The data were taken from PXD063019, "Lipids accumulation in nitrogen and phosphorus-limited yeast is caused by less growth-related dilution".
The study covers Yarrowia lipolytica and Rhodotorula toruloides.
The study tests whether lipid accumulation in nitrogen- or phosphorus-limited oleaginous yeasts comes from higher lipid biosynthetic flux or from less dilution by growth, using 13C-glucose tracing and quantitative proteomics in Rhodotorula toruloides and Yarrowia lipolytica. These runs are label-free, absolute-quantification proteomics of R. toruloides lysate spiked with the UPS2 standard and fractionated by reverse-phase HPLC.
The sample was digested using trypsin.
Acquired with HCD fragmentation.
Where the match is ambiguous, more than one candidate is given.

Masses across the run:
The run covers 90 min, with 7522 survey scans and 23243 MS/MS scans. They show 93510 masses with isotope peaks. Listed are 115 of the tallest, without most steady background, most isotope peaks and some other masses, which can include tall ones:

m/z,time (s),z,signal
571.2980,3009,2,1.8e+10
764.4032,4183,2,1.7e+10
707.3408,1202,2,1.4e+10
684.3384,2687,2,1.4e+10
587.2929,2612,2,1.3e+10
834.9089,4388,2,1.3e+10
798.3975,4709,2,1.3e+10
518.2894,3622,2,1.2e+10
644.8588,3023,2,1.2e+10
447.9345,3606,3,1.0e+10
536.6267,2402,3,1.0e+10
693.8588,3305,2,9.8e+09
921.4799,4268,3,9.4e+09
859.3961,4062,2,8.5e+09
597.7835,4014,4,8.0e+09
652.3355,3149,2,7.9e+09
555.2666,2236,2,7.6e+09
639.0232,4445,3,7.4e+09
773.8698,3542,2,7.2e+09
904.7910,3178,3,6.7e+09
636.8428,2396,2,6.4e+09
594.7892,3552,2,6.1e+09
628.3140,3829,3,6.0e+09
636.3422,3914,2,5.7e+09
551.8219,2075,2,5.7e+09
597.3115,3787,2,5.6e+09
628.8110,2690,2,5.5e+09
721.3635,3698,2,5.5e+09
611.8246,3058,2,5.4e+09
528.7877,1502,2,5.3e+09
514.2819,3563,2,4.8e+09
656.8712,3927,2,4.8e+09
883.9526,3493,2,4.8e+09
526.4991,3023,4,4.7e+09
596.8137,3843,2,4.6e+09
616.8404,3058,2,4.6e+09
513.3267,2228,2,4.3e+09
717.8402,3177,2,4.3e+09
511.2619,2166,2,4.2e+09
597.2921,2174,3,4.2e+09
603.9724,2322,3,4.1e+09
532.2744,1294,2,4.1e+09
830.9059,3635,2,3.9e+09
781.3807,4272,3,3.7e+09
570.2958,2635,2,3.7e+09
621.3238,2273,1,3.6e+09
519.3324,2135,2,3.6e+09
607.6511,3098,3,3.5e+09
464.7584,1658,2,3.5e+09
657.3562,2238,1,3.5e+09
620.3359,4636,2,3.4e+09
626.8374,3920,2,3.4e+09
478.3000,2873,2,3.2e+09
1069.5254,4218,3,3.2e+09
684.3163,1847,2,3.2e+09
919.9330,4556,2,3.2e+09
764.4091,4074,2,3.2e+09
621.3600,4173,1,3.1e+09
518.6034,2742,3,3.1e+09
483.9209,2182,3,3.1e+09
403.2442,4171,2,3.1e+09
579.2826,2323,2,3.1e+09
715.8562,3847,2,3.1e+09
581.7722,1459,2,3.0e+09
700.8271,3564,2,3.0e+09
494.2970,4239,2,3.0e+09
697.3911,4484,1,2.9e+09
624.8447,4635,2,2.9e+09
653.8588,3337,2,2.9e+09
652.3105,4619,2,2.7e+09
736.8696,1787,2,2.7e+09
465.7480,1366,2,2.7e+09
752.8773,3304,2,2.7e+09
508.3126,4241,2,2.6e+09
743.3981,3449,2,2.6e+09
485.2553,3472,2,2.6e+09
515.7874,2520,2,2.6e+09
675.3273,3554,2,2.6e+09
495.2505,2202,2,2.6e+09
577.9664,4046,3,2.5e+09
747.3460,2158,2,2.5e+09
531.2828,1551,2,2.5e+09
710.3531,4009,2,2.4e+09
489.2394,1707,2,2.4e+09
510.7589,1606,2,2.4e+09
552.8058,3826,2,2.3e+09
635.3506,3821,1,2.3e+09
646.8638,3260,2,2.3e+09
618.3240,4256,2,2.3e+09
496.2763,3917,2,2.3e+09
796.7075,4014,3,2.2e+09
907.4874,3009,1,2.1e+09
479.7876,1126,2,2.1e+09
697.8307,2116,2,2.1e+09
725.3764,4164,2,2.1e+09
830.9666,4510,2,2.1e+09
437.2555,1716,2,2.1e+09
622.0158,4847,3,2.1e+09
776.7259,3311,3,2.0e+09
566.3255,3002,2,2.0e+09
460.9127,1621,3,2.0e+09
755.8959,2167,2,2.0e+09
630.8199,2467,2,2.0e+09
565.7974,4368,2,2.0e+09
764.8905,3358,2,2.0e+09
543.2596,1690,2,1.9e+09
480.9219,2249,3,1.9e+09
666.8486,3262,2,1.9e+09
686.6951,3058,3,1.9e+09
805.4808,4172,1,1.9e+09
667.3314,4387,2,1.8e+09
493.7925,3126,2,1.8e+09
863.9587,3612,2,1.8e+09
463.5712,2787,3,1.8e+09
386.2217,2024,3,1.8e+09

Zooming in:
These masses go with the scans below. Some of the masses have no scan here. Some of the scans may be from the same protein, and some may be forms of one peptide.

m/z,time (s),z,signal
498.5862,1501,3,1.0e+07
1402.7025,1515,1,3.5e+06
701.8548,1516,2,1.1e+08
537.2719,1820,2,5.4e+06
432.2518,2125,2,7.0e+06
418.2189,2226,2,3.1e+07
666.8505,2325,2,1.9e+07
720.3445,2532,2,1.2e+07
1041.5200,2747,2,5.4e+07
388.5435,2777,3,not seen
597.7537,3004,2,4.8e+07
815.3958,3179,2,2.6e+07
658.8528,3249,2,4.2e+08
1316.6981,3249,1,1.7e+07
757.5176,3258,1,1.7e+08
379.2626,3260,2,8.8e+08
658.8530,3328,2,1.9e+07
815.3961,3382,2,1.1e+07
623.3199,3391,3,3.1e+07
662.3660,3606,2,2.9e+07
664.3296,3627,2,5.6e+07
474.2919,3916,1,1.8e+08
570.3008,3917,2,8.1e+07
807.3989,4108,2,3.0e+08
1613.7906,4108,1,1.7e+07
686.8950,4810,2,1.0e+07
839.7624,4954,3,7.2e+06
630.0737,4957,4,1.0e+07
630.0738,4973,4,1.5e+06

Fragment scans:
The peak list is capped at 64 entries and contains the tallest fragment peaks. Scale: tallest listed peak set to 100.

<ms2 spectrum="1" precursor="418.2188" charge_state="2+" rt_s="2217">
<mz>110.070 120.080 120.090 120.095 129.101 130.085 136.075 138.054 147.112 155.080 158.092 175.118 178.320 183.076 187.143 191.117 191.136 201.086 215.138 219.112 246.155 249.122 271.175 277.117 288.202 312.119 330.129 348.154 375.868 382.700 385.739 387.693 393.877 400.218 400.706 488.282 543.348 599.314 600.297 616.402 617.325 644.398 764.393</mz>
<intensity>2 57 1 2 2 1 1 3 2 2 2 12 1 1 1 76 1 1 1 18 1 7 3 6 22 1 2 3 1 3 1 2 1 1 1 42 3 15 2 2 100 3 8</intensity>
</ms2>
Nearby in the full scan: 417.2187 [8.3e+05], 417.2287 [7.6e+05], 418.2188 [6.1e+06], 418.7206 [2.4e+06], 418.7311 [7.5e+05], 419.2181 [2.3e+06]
Identified fragments:
- 175.12: y1
- 288.20: y2
- 488.28: y4
- 617.33: y5
- 764.39: y6
- 382.70: y6++
- 219.11: b2
- 348.15: b3
- 158.09: y1-NH3
- 271.18: y2-NH3
- 400.22: y3-NH3
- 599.31: y5-H2O
- 600.30: y5-NH3
- 191.12: a2
- 183.08: EA-H2O internal
- 201.09: EA internal
- 249.12: FE-CO internal
- 277.12: FE internal
- 312.12: EAE-H2O internal
- 330.13: EAE internal
- 120.08: immonium F
Best match: AFEAELR
Confidence in the match: 75%
Source protein: Bis(5'-adenosyl)-triphosphatase (FGENESH: predicted gene_1.78, A0A0K3C6E3), if the peptide is right

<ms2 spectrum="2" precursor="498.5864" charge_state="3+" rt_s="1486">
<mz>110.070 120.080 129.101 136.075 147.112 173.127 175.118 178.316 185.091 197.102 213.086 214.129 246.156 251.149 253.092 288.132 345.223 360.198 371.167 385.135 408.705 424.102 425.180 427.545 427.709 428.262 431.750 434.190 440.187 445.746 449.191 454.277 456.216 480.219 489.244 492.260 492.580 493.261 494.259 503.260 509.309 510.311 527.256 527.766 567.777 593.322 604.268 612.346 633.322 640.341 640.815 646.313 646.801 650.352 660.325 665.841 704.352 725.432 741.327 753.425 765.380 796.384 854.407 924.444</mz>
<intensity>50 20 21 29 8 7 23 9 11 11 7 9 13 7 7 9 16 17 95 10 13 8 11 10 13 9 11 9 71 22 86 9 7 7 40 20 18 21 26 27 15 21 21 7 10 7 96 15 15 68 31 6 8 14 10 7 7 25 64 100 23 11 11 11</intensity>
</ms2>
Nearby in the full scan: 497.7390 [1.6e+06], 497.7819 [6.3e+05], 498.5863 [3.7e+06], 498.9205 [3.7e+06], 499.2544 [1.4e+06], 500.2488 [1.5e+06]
Identified fragments:
- 175.12: y1
- 360.20: y3
- 489.24: y4
- 604.27: y5
- 741.33: y6
- 371.17: y6++
- 854.41: y7
- 427.71: y7++
- 527.77: y9++
- 640.82: y11++
- 427.55: y11+++
- 214.13: b2
- 527.26: b5
- 640.34: b6
- 753.43: b7
- 445.75: b8++
- 503.26: b9++
- 567.78: b10++
- 660.33: b12++
- 197.10: b2-NH3
- 494.26: b9-H2O++
- 612.35: a6
- 725.43: a7
- 492.58: precursor-H2O+++
- 251.15: LH internal
- 253.09: HD internal
- 110.07: immonium H
Best match: GRPESLLHDEGQR
Confidence in the match: 99%
Source protein: Putative vacuolar membrane protein (AAT19DRAFT_14184, A0A2T0AAY2)

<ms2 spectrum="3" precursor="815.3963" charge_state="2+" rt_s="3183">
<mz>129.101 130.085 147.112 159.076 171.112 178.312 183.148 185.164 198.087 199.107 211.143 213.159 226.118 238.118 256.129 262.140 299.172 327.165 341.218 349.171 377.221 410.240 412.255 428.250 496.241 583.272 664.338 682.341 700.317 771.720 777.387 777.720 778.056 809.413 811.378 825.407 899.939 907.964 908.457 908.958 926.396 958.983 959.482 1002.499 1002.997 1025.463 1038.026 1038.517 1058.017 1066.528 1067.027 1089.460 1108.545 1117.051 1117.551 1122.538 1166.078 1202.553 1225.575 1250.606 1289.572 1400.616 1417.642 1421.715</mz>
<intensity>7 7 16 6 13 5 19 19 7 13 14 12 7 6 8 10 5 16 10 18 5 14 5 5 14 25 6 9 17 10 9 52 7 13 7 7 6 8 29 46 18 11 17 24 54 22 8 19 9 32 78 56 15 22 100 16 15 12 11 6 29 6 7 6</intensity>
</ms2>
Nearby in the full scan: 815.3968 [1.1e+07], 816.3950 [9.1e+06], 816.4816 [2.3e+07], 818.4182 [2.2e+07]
Identified fragments:
- 147.11: y1
- 377.22: y3
- 664.34: y6
- 811.38: y7
- 926.40: y8
- 1089.46: y9
- 1202.55: y10
- 1289.57: y11
- 1417.64: y12
- 213.16: b2
- 341.22: b3
- 428.25: b4
- 129.10: y1-H2O
- 130.09: y1-NH3
- 1025.46: y9-CH4SO
- 1225.58: y11-CH4SO
- 1400.62: y12-NH3
- 700.32: y12-H2O++
- 410.24: b4-H2O
- 185.16: a2
Best match: IVQSIYDM[Oxidation]TGEMVK
Confidence in the match: 99%
Source protein: Calcium-binding protein NCS-1 (Rt10032_c19g6230, A0A511KPB7)

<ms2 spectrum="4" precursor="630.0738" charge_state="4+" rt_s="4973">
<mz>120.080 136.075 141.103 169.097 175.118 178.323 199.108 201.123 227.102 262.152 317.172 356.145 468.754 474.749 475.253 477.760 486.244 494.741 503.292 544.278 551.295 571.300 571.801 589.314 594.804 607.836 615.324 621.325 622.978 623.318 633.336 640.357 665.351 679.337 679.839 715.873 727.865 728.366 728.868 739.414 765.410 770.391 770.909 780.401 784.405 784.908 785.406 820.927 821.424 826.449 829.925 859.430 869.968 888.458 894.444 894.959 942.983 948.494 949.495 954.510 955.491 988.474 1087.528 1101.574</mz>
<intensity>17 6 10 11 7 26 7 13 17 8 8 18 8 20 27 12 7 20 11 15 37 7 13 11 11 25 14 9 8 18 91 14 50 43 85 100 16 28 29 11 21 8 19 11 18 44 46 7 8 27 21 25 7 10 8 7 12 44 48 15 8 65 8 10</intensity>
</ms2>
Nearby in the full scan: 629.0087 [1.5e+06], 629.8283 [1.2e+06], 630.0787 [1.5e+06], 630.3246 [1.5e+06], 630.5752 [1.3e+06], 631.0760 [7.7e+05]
Identified fragments:
- 175.12: y1
- 262.15: y2
- 503.29: y4
- 640.36: y5
- 739.41: y6
- 826.45: y7
- 954.51: y8
- 477.76: y8++
- 1101.57: y9
- 551.30: y9++
- 607.84: y10++
- 665.35: y11++
- 715.87: y12++
- 765.41: y13++
- 829.93: y14++
- 894.44: y15++
- 942.98: y16++
- 633.34: b5
- 317.17: b5++
- 859.43: b7
- 988.47: b8
- 494.74: b8++
- 1087.53: b9
- 544.28: b9++
- 594.80: b10++
- 623.32: y5-NH3
- 468.75: y8-H2O++
- 820.93: y14-H2O++
- 821.42: y14-NH3++
- 615.32: b5-H2O
- 199.11: TP internal
- 201.12: VT internal
- 227.10: PE internal
- 356.15: PEE internal
- 120.08: immonium F
Best match: FRDLTPEEVTDLFQSVHQISR
Confidence in the match: 99%
Source protein: Bis(5'-adenosyl)-triphosphatase (FGENESH: predicted gene_1.78, A0A0K3C6E3)

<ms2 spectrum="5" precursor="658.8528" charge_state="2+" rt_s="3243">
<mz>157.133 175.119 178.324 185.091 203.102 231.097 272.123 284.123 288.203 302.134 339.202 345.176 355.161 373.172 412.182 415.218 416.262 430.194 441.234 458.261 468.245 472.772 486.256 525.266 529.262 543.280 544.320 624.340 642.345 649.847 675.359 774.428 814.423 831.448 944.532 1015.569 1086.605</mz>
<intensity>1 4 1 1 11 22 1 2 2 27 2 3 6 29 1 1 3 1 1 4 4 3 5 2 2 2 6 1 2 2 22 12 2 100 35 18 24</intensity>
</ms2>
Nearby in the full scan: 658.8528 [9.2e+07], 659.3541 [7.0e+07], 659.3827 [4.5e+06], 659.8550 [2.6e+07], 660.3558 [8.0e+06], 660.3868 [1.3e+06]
Identified fragments:
- 175.12: y1
- 288.20: y2
- 416.26: y3
- 544.32: y4
- 675.36: y5
- 774.43: y6
- 831.45: y7
- 944.53: y8
- 472.77: y8++
- 1015.57: y9
- 1086.61: y10
- 231.10: b2
- 302.13: b3
- 373.17: b4
- 486.26: b5
- 543.28: b6
- 642.35: b7
- 814.42: y7-NH3
- 284.12: b3-H2O
- 355.16: b4-H2O
- 468.25: b5-H2O
- 525.27: b6-H2O
- 624.34: b7-H2O
- 203.10: a2
- 345.18: a4
- 458.26: a5
- 649.85: precursor-H2O++
- 272.12: EAA internal
Best match: TEAAIGVMQQIR
Confidence in the match: 99%
Source protein: FAD-binding PCMH-type domain-containing protein (AAT19DRAFT_16643, A0A2T0A3Y0)

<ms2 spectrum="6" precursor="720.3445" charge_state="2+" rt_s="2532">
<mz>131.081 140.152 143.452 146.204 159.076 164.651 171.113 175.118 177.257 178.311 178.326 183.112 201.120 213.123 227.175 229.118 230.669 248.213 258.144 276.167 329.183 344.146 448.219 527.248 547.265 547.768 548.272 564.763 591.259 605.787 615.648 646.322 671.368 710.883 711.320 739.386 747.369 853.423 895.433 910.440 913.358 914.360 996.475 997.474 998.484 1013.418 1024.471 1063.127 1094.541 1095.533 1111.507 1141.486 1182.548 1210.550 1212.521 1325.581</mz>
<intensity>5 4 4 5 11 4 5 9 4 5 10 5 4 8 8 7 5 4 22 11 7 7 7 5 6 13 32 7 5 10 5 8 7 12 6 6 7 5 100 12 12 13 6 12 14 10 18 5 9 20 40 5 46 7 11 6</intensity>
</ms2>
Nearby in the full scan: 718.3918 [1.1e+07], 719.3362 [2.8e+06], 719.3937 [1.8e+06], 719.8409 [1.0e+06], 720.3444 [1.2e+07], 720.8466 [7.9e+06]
Identified fragments:
- 175.12: y1
- 895.43: y7
- 448.22: y7++
- 1024.47: y8
- 1111.51: y9
- 1182.55: y10
- 159.08: b2
- 258.14: b3
- 329.18: b4
- 527.25: b6-H2O
- 131.08: a2
- 171.11: AV internal
- 229.12: VE internal
Best match: SAVASEPMVETYR
Confidence in the match: 99%
Source protein: Actin-like protein ARP6 (FGENESH: predicted gene_10.339, A0A0K3CR07)

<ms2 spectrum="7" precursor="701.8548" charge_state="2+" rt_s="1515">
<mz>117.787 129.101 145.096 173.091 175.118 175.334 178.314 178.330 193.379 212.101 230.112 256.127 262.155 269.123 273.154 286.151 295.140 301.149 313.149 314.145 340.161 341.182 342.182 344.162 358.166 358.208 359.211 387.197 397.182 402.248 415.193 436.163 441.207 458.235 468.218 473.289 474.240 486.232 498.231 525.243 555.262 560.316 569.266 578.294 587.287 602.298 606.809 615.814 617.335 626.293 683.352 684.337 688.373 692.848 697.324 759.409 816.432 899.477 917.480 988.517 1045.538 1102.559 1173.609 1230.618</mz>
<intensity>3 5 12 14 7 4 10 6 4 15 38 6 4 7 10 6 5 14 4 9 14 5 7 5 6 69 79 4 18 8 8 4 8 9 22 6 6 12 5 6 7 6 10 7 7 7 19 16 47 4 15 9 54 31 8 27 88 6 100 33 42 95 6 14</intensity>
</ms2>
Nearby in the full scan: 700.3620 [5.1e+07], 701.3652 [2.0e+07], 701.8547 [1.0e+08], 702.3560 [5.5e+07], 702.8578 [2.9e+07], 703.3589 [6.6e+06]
Identified fragments:
- 175.12: y1
- 402.25: y4
- 473.29: y5
- 560.32: y6
- 617.34: y7
- 688.37: y8
- 759.41: y9
- 816.43: y10
- 917.48: y11
- 988.52: y12
- 1045.54: y13
- 1102.56: y14
- 1173.61: y15
- 1230.62: y16
- 615.81: y16++
- 173.09: b2
- 230.11: b3
- 301.15: b4
- 358.17: b5
- 415.19: b6
- 486.23: b7
- 587.29: b8
- 899.48: y11-H2O
- 578.29: y15-H2O++
- 606.81: y16-H2O++
- 212.10: b3-H2O
- 340.16: b5-H2O
- 397.18: b6-H2O
- 468.22: b7-H2O
- 569.27: b8-H2O
- 626.29: b9-H2O
- 697.32: b10-H2O
- 145.10: a2
- 273.15: a4
- 387.20: a6
- 458.24: a7
- 692.85: precursor-H2O++
Best match: TAGAGGATGAAGSAGGLR
Confidence in the match: 99%
Source protein: Cytoplasmic dynein light intermediate chain 1 (Rt10032_c19g6194, A0A511KP77)

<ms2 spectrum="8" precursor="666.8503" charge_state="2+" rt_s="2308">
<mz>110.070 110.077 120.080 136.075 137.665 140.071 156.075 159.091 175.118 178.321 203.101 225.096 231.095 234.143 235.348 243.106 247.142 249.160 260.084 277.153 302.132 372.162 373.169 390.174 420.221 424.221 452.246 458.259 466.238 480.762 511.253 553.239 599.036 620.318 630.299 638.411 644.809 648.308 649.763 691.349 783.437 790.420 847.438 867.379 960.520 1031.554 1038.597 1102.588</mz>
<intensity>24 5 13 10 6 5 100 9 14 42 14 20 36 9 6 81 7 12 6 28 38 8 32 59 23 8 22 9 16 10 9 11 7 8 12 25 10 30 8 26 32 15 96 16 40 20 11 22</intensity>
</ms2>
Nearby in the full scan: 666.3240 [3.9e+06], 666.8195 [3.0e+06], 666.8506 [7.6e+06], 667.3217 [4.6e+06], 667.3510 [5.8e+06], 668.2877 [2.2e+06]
Relative to scan 5, the neutral mass is about 15.99 Da heavier. The peaks in common include scan 5's b2, b3, b4 and y1. Moved by the same mass, divided by the ion's charge: scan 5's y5 to 691.35, y6 to 790.42, y7 to 847.44, y8 to 960.52, y8++ to 480.76.
Identified fragments:
- 175.12: y1
- 691.35: y5
- 790.42: y6
- 847.44: y7
- 424.22: y7++
- 960.52: y8
- 480.76: y8++
- 1031.55: y9
- 1102.59: y10
- 231.10: b2
- 302.13: b3
- 373.17: b4
- 783.44: y7-CH4SO
- 1038.60: y10-CH4SO
- 203.10: a2
Best match: TEAAIGVM[Oxidation]QQIR
Confidence in the match: 99%
Source protein: FAD-binding PCMH-type domain-containing protein (AAT19DRAFT_16643, A0A2T0A3Y0)

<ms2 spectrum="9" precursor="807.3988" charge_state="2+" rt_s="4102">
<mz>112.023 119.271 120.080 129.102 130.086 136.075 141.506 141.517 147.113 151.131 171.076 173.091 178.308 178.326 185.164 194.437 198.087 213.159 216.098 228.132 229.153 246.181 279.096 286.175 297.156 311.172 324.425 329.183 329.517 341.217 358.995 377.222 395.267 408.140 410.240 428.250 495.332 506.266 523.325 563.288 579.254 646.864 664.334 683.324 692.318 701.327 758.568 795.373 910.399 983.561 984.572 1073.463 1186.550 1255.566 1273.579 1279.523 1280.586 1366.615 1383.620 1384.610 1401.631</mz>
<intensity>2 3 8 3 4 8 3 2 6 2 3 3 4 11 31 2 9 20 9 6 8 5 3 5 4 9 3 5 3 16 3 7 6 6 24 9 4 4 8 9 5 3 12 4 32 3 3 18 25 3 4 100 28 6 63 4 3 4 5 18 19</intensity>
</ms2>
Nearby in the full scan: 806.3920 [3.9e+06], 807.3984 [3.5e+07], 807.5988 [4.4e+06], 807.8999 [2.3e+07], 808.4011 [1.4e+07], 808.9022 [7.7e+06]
Relative to scan 3, the neutral mass is about 15.99 Da lighter. Shared peaks include scan 3's b2, b3, b4, y1, y3 and y6. Moved by the same mass: that scan's y7 to 795.37, y8 to 910.40, y9 to 1073.46, y10 to 1186.55, y11 to 1273.58.
Identified fragments:
- 147.11: y1
- 246.18: y2
- 377.22: y3
- 506.27: y4
- 563.29: y5
- 664.33: y6
- 795.37: y7
- 910.40: y8
- 1073.46: y9
- 1186.55: y10
- 1273.58: y11
- 1401.63: y12
- 701.33: y12++
- 213.16: b2
- 341.22: b3
- 428.25: b4
- 129.10: y1-H2O
- 130.09: y1-NH3
- 229.15: y2-NH3
- 1255.57: y11-H2O
- 1383.62: y12-H2O
- 1384.61: y12-NH3
- 692.32: y12-H2O++
- 410.24: b4-H2O
- 523.33: b5-H2O
- 185.16: a2
- 198.09: QS-H2O internal
- 216.10: QS internal
- 228.13: VQ internal
- 279.10: YD internal
- 311.17: QSI-H2O internal
- 329.18: QSI internal
- 136.08: immonium Y
Best match: IVQSIYDMTGEMVK
Confidence in the match: 99%
Source protein: Calcium-binding protein NCS-1 (Rt10032_c19g6230, A0A511KPB7)

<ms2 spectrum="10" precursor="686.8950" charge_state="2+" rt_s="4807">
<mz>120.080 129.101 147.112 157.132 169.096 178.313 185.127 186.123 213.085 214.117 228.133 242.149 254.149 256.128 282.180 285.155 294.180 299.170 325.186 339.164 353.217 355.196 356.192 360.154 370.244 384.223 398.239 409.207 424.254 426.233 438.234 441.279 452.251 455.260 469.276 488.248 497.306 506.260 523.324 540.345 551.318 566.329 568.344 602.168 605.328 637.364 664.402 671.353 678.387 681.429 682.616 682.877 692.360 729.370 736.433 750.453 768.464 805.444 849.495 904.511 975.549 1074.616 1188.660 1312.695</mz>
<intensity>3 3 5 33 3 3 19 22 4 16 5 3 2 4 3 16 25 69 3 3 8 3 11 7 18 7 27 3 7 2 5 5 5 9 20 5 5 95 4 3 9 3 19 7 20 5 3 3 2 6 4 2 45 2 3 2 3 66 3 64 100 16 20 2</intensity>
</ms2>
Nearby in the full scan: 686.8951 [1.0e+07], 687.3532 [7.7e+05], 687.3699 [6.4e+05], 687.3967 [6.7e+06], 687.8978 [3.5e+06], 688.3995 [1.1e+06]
Identified fragments:
- 147.11: y1
- 294.18: y2
- 409.21: y3
- 506.26: y4
- 605.33: y5
- 692.36: y6
- 805.44: y7
- 904.51: y8
- 975.55: y9
- 1074.62: y10
- 1188.66: y11
- 185.13: b2
- 299.17: b3
- 398.24: b4
- 469.28: b5
- 568.34: b6
- 681.43: b7
- 768.46: b8
- 129.10: y1-H2O
- 488.25: y4-H2O
- 452.25: b5-NH3
- 551.32: b6-NH3
- 664.40: b7-NH3
- 750.45: b8-H2O
- 157.13: a2
- 370.24: a4
- 441.28: a5
- 540.35: a6
- 678.39: precursor-NH3++
- 186.12: NV-CO internal
- 213.09: PD internal
- 214.12: NV internal
- 228.13: IN internal
- 285.16: NVA internal
- 360.15: PDF internal
- 384.22: NVAV internal
- 120.08: immonium F
Best match: AINVAVLSVPDFK
Confidence in the match: 99%
Source protein: FAD-binding PCMH-type domain-containing protein (AAT19DRAFT_16643, A0A2T0A3Y0)

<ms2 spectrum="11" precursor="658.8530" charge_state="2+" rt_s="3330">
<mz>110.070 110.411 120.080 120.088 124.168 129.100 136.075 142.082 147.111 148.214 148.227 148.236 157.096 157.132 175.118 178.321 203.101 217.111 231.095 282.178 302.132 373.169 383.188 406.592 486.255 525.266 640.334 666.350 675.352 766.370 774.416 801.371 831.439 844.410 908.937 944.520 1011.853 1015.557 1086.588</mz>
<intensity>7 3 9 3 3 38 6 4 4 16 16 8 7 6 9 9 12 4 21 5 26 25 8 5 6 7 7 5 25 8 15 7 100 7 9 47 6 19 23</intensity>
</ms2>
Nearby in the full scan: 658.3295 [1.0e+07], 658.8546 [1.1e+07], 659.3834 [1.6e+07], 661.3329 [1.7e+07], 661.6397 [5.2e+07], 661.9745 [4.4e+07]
Same precursor as scan 5. Recurring here: scan 5's b5, y1, y5, y6, y7, y8, y9 and y10.
Identified fragments:
- 175.12: y1
- 675.35: y5
- 774.42: y6
- 831.44: y7
- 944.52: y8
- 1015.56: y9
- 1086.59: y10
- 231.10: b2
- 302.13: b3
- 373.17: b4
- 486.26: b5
- 525.27: b6-H2O
- 203.10: a2
- 129.10: GV-CO internal
- 157.10: GV internal
Best match: TEAAIGVMQQIR
Confidence in the match: 99%
Source protein: FAD-binding PCMH-type domain-containing protein (AAT19DRAFT_16643, A0A2T0A3Y0)

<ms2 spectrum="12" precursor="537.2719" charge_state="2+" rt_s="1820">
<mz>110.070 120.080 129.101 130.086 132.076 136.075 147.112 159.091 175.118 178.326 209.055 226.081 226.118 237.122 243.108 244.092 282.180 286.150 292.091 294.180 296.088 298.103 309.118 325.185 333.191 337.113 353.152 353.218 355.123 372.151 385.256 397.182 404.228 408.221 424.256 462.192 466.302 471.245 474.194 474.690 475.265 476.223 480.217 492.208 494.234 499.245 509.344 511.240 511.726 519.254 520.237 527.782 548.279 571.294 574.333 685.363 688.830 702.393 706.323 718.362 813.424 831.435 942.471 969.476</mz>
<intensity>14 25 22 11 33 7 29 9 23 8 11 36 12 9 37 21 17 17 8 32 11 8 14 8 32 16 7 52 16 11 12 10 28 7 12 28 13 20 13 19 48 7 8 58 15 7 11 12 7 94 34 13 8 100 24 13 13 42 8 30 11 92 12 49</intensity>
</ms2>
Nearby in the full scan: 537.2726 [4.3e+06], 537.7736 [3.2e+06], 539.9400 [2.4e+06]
Identified fragments: nothing assigned
Best match: none found

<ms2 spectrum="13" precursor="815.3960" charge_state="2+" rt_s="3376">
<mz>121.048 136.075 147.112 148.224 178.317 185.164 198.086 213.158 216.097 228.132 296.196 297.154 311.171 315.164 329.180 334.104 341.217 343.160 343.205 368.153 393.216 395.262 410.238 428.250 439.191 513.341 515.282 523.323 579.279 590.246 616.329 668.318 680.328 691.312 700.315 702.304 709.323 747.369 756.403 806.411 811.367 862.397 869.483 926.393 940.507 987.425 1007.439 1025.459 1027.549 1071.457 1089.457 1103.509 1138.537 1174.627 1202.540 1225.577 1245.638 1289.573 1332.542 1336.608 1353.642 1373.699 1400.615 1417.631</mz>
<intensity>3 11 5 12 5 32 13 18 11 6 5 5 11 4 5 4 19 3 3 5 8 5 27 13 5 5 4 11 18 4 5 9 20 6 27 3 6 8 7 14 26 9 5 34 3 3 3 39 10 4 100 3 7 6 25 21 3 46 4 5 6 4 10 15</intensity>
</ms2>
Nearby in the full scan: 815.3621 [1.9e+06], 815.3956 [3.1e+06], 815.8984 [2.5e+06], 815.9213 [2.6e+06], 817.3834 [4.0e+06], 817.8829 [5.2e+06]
The same precursor as scan 3, but 3 min later. A modification may sit on another residue here, which would move the fragments between the two sites. Shared peaks include that scan's b4, y1, y7, y8, y9, y10, y11 and y12.
Identified fragments:
- 147.11: y1
- 393.22: y3
- 579.28: y5
- 680.33: y6
- 811.37: y7
- 926.39: y8
- 1089.46: y9
- 1202.54: y10
- 1289.57: y11
- 1417.63: y12
- 709.32: y12++
- 213.16: b2
- 341.22: b3
- 428.25: b4
- 515.28: y5-CH4SO
- 616.33: y6-CH4SO
- 747.37: y7-CH4SO
- 862.40: y8-CH4SO
- 1025.46: y9-CH4SO
- 1138.54: y10-CH4SO
- 1225.58: y11-CH4SO
- 1400.62: y12-NH3
- 700.32: y12-H2O++
- 410.24: b4-H2O
- 523.32: b5-H2O
- 185.16: a2
- 198.09: QS-H2O internal
- 216.10: QS internal
- 228.13: VQ internal
- 297.15: VQS-H2O internal
- 311.17: QSI-H2O internal
- 315.16: VQS internal
- 329.18: QSI internal
- 334.10: GEM[Oxidation] internal
- 136.08: immonium Y
Best match: IVQSIYDMTGEM[Oxidation]VK
Confidence in the match: 99%
Source protein: Calcium-binding protein NCS-1 (Rt10032_c19g6230, A0A511KPB7)

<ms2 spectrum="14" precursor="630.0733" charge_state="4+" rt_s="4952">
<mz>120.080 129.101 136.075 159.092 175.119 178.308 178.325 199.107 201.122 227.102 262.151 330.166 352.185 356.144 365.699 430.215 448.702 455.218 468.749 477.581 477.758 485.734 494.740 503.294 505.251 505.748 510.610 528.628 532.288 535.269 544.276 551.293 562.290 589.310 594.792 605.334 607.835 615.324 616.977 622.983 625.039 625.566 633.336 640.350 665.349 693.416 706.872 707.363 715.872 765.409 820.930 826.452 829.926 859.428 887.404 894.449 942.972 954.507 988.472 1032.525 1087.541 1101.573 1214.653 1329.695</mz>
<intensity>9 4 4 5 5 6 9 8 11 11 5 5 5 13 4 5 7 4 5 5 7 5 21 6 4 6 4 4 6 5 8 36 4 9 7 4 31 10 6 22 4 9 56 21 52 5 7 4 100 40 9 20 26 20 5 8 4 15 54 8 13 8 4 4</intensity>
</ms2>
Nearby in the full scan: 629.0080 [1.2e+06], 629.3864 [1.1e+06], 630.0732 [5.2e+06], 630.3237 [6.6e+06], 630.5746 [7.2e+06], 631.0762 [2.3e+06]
Same precursor as scan 4 and at about the same time. Recurring here: scan 4's y9++, y10++, y11++, y12++, y13++, y14++, y15++ and y16++.
Identified fragments:
- 175.12: y1
- 262.15: y2
- 503.29: y4
- 640.35: y5
- 826.45: y7
- 954.51: y8
- 477.76: y8++
- 1101.57: y9
- 551.29: y9++
- 1214.65: y10
- 607.84: y10++
- 1329.70: y11
- 665.35: y11++
- 715.87: y12++
- 477.58: y12+++
- 765.41: y13++
- 510.61: y13+++
- 829.93: y14++
- 894.45: y15++
- 942.97: y16++
- 532.29: b4
- 633.34: b5
- 365.70: b6++
- 859.43: b7
- 430.22: b7++
- 988.47: b8
- 494.74: b8++
- 1087.54: b9
- 544.28: b9++
- 594.79: b10++
- 468.75: y8-H2O++
- 706.87: y12-H2O++
- 707.36: y12-NH3++
- 820.93: y14-H2O++
- 615.32: b5-H2O
- 485.73: b8-H2O++
- 535.27: b9-H2O++
- 625.57: precursor-H2O++++
- 199.11: TP internal
- 201.12: VT internal
- 227.10: PE internal
- 330.17: DLT internal
- 356.14: PEE internal
- 120.08: immonium F
Best match: FRDLTPEEVTDLFQSVHQISR
Confidence in the match: 99%
Source protein: Bis(5'-adenosyl)-triphosphatase (FGENESH: predicted gene_1.78, A0A0K3C6E3)

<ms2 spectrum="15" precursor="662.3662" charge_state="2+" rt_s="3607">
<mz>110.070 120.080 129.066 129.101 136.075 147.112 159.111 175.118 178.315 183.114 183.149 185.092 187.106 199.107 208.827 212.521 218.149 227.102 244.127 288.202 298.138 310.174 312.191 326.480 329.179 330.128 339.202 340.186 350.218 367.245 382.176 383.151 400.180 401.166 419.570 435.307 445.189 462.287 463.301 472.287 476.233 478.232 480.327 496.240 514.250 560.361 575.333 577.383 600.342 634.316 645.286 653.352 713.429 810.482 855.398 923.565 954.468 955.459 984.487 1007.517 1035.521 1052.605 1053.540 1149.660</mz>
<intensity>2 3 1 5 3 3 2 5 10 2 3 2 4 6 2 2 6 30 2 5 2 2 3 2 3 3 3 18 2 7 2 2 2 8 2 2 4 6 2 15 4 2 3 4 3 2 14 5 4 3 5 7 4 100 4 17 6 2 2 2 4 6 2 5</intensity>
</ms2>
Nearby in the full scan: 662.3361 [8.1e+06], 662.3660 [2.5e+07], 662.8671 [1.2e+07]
Identified fragments:
- 175.12: y1
- 288.20: y2
- 472.29: y4
- 600.34: y5
- 713.43: y6
- 810.48: y7
- 923.57: y8
- 462.29: y8++
- 1052.61: y9
- 1149.66: y10
- 575.33: y10++
- 401.17: b4
- 514.25: b5
- 383.15: b4-H2O
- 496.24: b5-H2O
- 244.13: a3
- 185.09: SP internal
- 199.11: PE-CO internal
- 227.10: PE internal
- 339.20: PLQ internal
- 340.19: PEL internal
Best match: SSPELPLQPSLR
Confidence in the match: 99%
Source protein: Arf GTPase activating protein (AAT19DRAFT_12444, A0A2T0AG95)

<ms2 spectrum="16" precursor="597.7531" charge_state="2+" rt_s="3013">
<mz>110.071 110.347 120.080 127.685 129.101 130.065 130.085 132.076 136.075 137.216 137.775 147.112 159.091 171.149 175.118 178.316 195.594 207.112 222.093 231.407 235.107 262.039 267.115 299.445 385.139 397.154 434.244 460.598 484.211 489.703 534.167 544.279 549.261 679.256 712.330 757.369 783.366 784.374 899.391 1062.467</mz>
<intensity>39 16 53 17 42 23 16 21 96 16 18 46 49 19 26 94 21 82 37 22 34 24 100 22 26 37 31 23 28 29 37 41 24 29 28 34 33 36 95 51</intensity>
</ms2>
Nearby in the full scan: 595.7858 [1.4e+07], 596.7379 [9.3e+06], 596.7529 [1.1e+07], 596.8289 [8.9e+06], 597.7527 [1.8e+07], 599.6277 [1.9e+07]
Identified fragments: nothing assigned
Best match: no peptide assigned

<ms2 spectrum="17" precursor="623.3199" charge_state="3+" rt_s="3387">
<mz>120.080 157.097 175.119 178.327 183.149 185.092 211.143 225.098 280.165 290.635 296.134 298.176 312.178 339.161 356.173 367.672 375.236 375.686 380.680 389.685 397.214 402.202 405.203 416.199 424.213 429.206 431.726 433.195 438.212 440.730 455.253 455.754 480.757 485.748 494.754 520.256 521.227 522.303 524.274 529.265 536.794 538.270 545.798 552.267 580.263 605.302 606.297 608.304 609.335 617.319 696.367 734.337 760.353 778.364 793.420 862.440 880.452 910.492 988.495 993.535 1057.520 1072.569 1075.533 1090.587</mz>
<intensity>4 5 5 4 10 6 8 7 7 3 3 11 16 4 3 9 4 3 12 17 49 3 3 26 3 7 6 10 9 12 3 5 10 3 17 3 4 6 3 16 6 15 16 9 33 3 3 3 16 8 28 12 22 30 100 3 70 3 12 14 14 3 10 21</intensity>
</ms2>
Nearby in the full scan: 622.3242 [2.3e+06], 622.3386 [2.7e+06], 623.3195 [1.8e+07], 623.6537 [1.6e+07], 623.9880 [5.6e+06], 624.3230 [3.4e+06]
Identified fragments:
- 175.12: y1
- 375.24: y3
- 522.30: y4
- 609.34: y5
- 696.37: y6
- 793.42: y7
- 397.21: y7++
- 880.45: y8
- 440.73: y8++
- 993.54: y9
- 1090.59: y10
- 545.80: y10++
- 225.10: b2
- 296.13: b3
- 433.20: b4
- 580.26: b5
- 290.64: b5++
- 339.16: b6++
- 778.36: b7
- 389.69: b7++
- 438.21: b8++
- 988.50: b9
- 494.75: b9++
- 1075.53: b10
- 538.27: b10++
- 862.44: y8-H2O
- 431.73: y8-H2O++
- 1072.57: y10-H2O
- 536.79: y10-H2O++
- 760.35: b7-H2O
- 380.68: b7-H2O++
- 429.21: b8-H2O++
- 485.75: b9-H2O++
- 1057.52: b10-H2O
- 529.27: b10-H2O++
- 405.20: a4
- 552.27: a5
- 617.32: precursor-H2O+++
- 157.10: SP-CO internal
- 183.15: PL-CO internal
- 185.09: SP internal
- 211.14: PL internal
- 280.17: PLS-H2O internal
- 298.18: PLS internal
- 356.17: AHF internal
- 120.08: immonium F
Best match: SHAHFPTPLSPSSFVTR
Confidence in the match: 99%
Source protein: Actin-like protein ARP6 (FGENESH: predicted gene_10.339, A0A0K3CR07)

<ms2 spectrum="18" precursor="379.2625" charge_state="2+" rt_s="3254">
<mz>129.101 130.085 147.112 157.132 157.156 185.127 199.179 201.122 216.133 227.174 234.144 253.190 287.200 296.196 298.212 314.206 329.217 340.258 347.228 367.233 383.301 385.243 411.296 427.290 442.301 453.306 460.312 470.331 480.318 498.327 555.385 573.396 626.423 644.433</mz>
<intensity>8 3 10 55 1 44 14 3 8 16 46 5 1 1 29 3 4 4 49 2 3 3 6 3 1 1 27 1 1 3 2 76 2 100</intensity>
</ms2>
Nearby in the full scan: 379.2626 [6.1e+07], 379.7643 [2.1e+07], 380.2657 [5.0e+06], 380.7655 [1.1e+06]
Identified fragments:
- 147.11: y1
- 234.14: y2
- 347.23: y3
- 460.31: y4
- 573.40: y5
- 287.20: y5++
- 644.43: y6
- 185.13: b2
- 298.21: b3
- 411.30: b4
- 129.10: y1-H2O
- 130.09: y1-NH3
- 216.13: y2-H2O
- 329.22: y3-H2O
- 442.30: y4-H2O
- 555.39: y5-H2O
- 626.42: y6-H2O
- 314.21: y6-NH3++
- 157.13: a2
- 383.30: a4
- 199.18: LI-CO internal
- 201.12: LS internal
- 227.17: LI internal
- 340.26: LIL internal
- 427.29: LILS internal
Best match: IALILSK
Confidence in the match: 90%
Source protein: 40S ribosomal protein S9 (AAT19DRAFT_10737, A0A2S9ZZM3)

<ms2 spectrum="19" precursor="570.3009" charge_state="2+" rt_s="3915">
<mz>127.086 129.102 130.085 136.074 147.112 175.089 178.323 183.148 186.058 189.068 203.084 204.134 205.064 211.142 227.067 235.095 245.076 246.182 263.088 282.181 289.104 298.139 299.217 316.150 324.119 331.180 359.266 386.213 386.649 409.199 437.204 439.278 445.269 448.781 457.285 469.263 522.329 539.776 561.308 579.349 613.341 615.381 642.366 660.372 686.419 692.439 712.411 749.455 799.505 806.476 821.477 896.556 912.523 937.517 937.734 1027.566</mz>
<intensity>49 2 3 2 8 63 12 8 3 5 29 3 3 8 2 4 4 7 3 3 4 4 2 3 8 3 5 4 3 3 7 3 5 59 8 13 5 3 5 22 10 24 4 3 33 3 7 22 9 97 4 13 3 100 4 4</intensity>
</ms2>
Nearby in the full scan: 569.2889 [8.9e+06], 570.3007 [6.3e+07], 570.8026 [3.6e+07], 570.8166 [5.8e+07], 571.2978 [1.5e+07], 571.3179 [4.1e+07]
Identified fragments:
- 147.11: y1
- 246.18: y2
- 359.27: y3
- 522.33: y4
- 579.35: y5
- 692.44: y6
- 749.46: y7
- 806.48: y8
- 937.52: y9
- 469.26: y9++
- 203.08: b2
- 129.10: y1-H2O
- 130.09: y1-NH3
- 175.09: a2
- 189.07: MG internal
- 235.10: MM-CO internal
- 263.09: MM internal
- 136.07: immonium Y
Best match: AMMGGIGYLVK
Confidence in the match: 99%
Source protein: Protein transporter Sec61 subunit gamma (AAT19DRAFT_14060, A0A061B1J7)

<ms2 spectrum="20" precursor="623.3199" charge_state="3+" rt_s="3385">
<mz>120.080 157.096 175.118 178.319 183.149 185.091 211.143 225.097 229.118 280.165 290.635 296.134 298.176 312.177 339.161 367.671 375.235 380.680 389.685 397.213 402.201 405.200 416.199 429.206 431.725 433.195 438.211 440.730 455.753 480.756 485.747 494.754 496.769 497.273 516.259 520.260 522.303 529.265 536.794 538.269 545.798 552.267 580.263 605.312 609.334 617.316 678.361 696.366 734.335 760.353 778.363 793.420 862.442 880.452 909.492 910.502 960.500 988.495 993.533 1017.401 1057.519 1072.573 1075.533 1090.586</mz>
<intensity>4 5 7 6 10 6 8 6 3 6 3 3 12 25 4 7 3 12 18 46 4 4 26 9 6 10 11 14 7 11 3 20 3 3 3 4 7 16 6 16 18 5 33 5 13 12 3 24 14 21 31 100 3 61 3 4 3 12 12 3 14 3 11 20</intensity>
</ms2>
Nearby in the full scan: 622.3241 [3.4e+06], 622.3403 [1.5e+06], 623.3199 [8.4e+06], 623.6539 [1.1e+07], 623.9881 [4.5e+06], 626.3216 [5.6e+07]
The same precursor as scan 17 and at about the same time. The peaks in common include scan 17's y6, y7, y7++, y8, y8++, y9, y10 and y10++.
Identified fragments:
- 175.12: y1
- 375.24: y3
- 522.30: y4
- 609.33: y5
- 696.37: y6
- 793.42: y7
- 397.21: y7++
- 880.45: y8
- 440.73: y8++
- 993.53: y9
- 497.27: y9++
- 1090.59: y10
- 545.80: y10++
- 225.10: b2
- 296.13: b3
- 433.20: b4
- 580.26: b5
- 290.64: b5++
- 339.16: b6++
- 778.36: b7
- 389.69: b7++
- 438.21: b8++
- 988.50: b9
- 494.75: b9++
- 1075.53: b10
- 538.27: b10++
- 678.36: y6-H2O
- 862.44: y8-H2O
- 431.73: y8-H2O++
- 1072.57: y10-H2O
- 536.79: y10-H2O++
- 760.35: b7-H2O
- 380.68: b7-H2O++
- 429.21: b8-H2O++
- 485.75: b9-H2O++
- 1057.52: b10-H2O
- 529.27: b10-H2O++
- 405.20: a4
- 552.27: a5
- 960.50: a9
- 617.32: precursor-H2O+++
- 157.10: SP-CO internal
- 183.15: PL-CO internal
- 185.09: SP internal
- 211.14: PL internal
- 280.17: PLS-H2O internal
- 298.18: PLS internal
- 120.08: immonium F
Best match: SHAHFPTPLSPSSFVTR
Confidence in the match: 99%
Source protein: Actin-like protein ARP6 (FGENESH: predicted gene_10.339, A0A0K3CR07)

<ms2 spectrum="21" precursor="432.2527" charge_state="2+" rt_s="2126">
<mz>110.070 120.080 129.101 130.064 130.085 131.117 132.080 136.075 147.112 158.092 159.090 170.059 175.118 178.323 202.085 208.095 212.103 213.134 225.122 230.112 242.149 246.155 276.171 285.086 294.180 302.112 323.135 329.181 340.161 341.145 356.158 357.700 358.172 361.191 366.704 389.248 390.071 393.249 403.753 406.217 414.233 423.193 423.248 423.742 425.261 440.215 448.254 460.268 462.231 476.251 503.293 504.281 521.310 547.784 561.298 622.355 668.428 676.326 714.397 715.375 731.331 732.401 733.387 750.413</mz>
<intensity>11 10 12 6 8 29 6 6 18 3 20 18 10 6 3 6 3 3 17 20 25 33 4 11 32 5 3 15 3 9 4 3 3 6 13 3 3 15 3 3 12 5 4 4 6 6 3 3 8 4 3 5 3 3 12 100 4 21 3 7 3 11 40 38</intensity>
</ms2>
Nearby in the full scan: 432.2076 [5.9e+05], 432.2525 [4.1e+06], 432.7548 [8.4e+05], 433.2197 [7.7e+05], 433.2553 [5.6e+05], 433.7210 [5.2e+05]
Identified fragments:
- 147.11: y1
- 294.18: y2
- 393.25: y3
- 521.31: y4
- 622.36: y5
- 750.41: y6
- 242.15: b2
- 129.10: y1-H2O
- 130.09: y1-NH3
- 276.17: y2-H2O
- 503.29: y4-H2O
- 504.28: y4-NH3
- 732.40: y6-H2O
- 733.39: y6-NH3
- 366.70: y6-H2O++
- 225.12: b2-NH3
- 423.25: precursor-H2O++
- 423.74: precursor-NH3++
- 212.10: QT-H2O internal
- 230.11: QT internal
- 329.18: TQV internal
- 340.16: QTQ-H2O internal
- 358.17: QTQ internal
- 476.25: TQVF internal
- 120.08: immonium F
Best match: LQTQVFK
Confidence in the match: 99%
Source protein: 40S ribosomal protein S9 (AAT19DRAFT_10737, A0A2S9ZZM3)

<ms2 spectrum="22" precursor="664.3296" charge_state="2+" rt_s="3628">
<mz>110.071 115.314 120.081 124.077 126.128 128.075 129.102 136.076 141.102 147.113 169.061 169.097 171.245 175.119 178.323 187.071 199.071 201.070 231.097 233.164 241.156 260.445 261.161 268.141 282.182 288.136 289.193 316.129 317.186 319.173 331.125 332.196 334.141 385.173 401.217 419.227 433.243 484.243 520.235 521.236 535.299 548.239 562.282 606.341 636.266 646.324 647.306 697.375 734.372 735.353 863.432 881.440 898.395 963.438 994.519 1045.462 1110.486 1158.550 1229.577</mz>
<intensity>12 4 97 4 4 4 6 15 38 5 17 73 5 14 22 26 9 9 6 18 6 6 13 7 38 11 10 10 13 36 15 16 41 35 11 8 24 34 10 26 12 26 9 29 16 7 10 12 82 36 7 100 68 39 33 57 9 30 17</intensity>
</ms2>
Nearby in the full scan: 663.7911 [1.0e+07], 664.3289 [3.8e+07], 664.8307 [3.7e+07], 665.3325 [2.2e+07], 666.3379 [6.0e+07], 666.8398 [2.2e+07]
Identified fragments:
- 147.11: y1
- 332.20: y3
- 433.24: y4
- 562.28: y5
- 734.37: y7
- 881.44: y8
- 994.52: y9
- 187.07: b2
- 334.14: b3
- 129.10: y1-H2O
- 863.43: y8-H2O
- 169.06: b2-H2O
- 316.13: b3-H2O
- 647.31: b6-H2O
- 120.08: immonium F
Best match: EGFLFATETGQK
Confidence in the match: 99%
Source protein: Arf GTPase activating protein (AAT19DRAFT_12444, A0A2T0AG95)

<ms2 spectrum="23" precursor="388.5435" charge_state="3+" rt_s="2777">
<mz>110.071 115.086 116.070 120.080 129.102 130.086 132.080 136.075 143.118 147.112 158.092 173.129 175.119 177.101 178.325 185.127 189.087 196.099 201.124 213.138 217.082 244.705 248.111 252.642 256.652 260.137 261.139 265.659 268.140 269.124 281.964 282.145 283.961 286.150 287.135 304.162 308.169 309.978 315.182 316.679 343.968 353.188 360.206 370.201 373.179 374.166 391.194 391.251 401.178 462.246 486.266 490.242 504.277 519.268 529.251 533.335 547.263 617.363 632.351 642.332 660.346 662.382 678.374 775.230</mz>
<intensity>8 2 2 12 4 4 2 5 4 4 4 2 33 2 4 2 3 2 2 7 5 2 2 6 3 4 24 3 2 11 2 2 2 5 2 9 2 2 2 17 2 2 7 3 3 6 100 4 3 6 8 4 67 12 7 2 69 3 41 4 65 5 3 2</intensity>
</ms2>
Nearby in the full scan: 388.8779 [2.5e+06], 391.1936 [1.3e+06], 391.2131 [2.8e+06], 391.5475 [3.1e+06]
Identified fragments:
- 175.12: y1
- 304.16: y2
- 391.19: y3
- 196.10: y3++
- 504.28: y4
- 252.64: y4++
- 617.36: y5
- 286.15: b2
- 490.24: b4
- 547.26: b5
- 660.35: b6
- 158.09: y1-NH3
- 287.14: y2-NH3
- 373.18: y3-H2O
- 374.17: y3-NH3
- 486.27: y4-H2O
- 268.14: b2-H2O
- 269.12: b2-NH3
- 529.25: b5-H2O
- 642.33: b6-H2O
- 462.25: a4
- 519.27: a5
- 632.35: a6
- 173.13: LS-CO internal
- 189.09: SE-CO internal
- 201.12: LS internal
- 217.08: SE internal
- 120.08: immonium F
Best match: ERGFGLLSER
Confidence in the match: 99%
Source protein: Uncharacterized protein (FGENESH: predicted gene_3.182, A0A0K3CBF9)

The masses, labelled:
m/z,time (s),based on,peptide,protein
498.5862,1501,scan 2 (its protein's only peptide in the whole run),GRPESLLHDEGQR,Putative vacuolar membrane protein (A0A2T0AAY2) (rests on one peptide)
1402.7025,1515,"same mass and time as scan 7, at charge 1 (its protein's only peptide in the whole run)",TAGAGGATGAAGSAGGLR,Cytoplasmic dynein light intermediate chain 1 (A0A511KP77) (rests on one peptide)
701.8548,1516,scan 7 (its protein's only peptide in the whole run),TAGAGGATGAAGSAGGLR,Cytoplasmic dynein light intermediate chain 1 (A0A511KP77) (rests on one peptide)
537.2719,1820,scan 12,unassigned,-
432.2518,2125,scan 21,LQTQVFK,40S ribosomal protein S9 (A0A2S9ZZM3)
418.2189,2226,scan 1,AFEAELR (uncertain),"Bis(5'-adenosyl)-triphosphatase (A0A0K3C6E3), if the peptide is right"
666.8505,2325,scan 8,TEAAIGVM[Oxidation]QQIR,FAD-binding PCMH-type domain-containing protein (A0A2T0A3Y0)
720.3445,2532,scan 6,SAVASEPMVETYR,Actin-like protein ARP6 (A0A0K3CR07)
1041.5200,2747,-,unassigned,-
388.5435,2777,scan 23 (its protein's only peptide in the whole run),ERGFGLLSER,Uncharacterized protein (A0A0K3CBF9) (rests on one peptide)
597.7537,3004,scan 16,unassigned,-
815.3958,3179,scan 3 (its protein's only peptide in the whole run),IVQSIYDM[Oxidation]TGEMVK,Calcium-binding protein NCS-1 (A0A511KPB7) (rests on one peptide)
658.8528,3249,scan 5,TEAAIGVMQQIR,FAD-binding PCMH-type domain-containing protein (A0A2T0A3Y0)
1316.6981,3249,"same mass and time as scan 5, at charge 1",TEAAIGVMQQIR,FAD-binding PCMH-type domain-containing protein (A0A2T0A3Y0)
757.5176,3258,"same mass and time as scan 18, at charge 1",IALILSK,40S ribosomal protein S9 (A0A2S9ZZM3)
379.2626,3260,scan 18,IALILSK,40S ribosomal protein S9 (A0A2S9ZZM3)
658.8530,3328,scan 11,TEAAIGVMQQIR,FAD-binding PCMH-type domain-containing protein (A0A2T0A3Y0)
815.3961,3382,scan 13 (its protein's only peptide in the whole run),IVQSIYDMTGEM[Oxidation]VK,Calcium-binding protein NCS-1 (A0A511KPB7) (rests on one peptide)
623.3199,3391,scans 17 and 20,SHAHFPTPLSPSSFVTR,Actin-like protein ARP6 (A0A0K3CR07)
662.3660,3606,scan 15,SSPELPLQPSLR,Arf GTPase activating protein (A0A2T0AG95)
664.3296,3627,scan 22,EGFLFATETGQK,Arf GTPase activating protein (A0A2T0AG95)
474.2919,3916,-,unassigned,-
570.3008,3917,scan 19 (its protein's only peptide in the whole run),AMMGGIGYLVK,Protein transporter Sec61 subunit gamma (A0A061B1J7) (rests on one peptide)
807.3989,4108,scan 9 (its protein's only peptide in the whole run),IVQSIYDMTGEMVK,Calcium-binding protein NCS-1 (A0A511KPB7) (rests on one peptide)
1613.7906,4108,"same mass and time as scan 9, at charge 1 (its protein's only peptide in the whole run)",IVQSIYDMTGEMVK,Calcium-binding protein NCS-1 (A0A511KPB7) (rests on one peptide)
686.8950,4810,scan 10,AINVAVLSVPDFK,FAD-binding PCMH-type domain-containing protein (A0A2T0A3Y0)
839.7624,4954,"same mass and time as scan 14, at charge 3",FRDLTPEEVTDLFQSVHQISR,Bis(5'-adenosyl)-triphosphatase (A0A0K3C6E3)
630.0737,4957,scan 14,FRDLTPEEVTDLFQSVHQISR,Bis(5'-adenosyl)-triphosphatase (A0A0K3C6E3)
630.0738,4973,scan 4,FRDLTPEEVTDLFQSVHQISR,Bis(5'-adenosyl)-triphosphatase (A0A0K3C6E3)

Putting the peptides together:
- Scans 5, 8, 10 and 11: 2 peptides of FAD-binding PCMH-type domain-containing protein (AAT19DRAFT_16643, A0A2T0A3Y0). These scans cover residues 317-329 and 542-553 of its 588 residues.
- Scans 6, 17 and 20: 2 peptides of Actin-like protein ARP6 (FGENESH: predicted gene_10.339, A0A0K3CR07). These scans cover residues 58-70 and 440-456 of its 580 residues.
- Scans 15 and 22: 2 peptides of Arf GTPase activating protein (AAT19DRAFT_12444, A0A2T0AG95). These scans cover residues 440-451 and 690-701 of its 907 residues.
- Scans 18 and 21: 2 peptides of 40S ribosomal protein S9 (AAT19DRAFT_10737, A0A2S9ZZM3). These scans cover residues 45-51 and 109-115 of its 195 residues.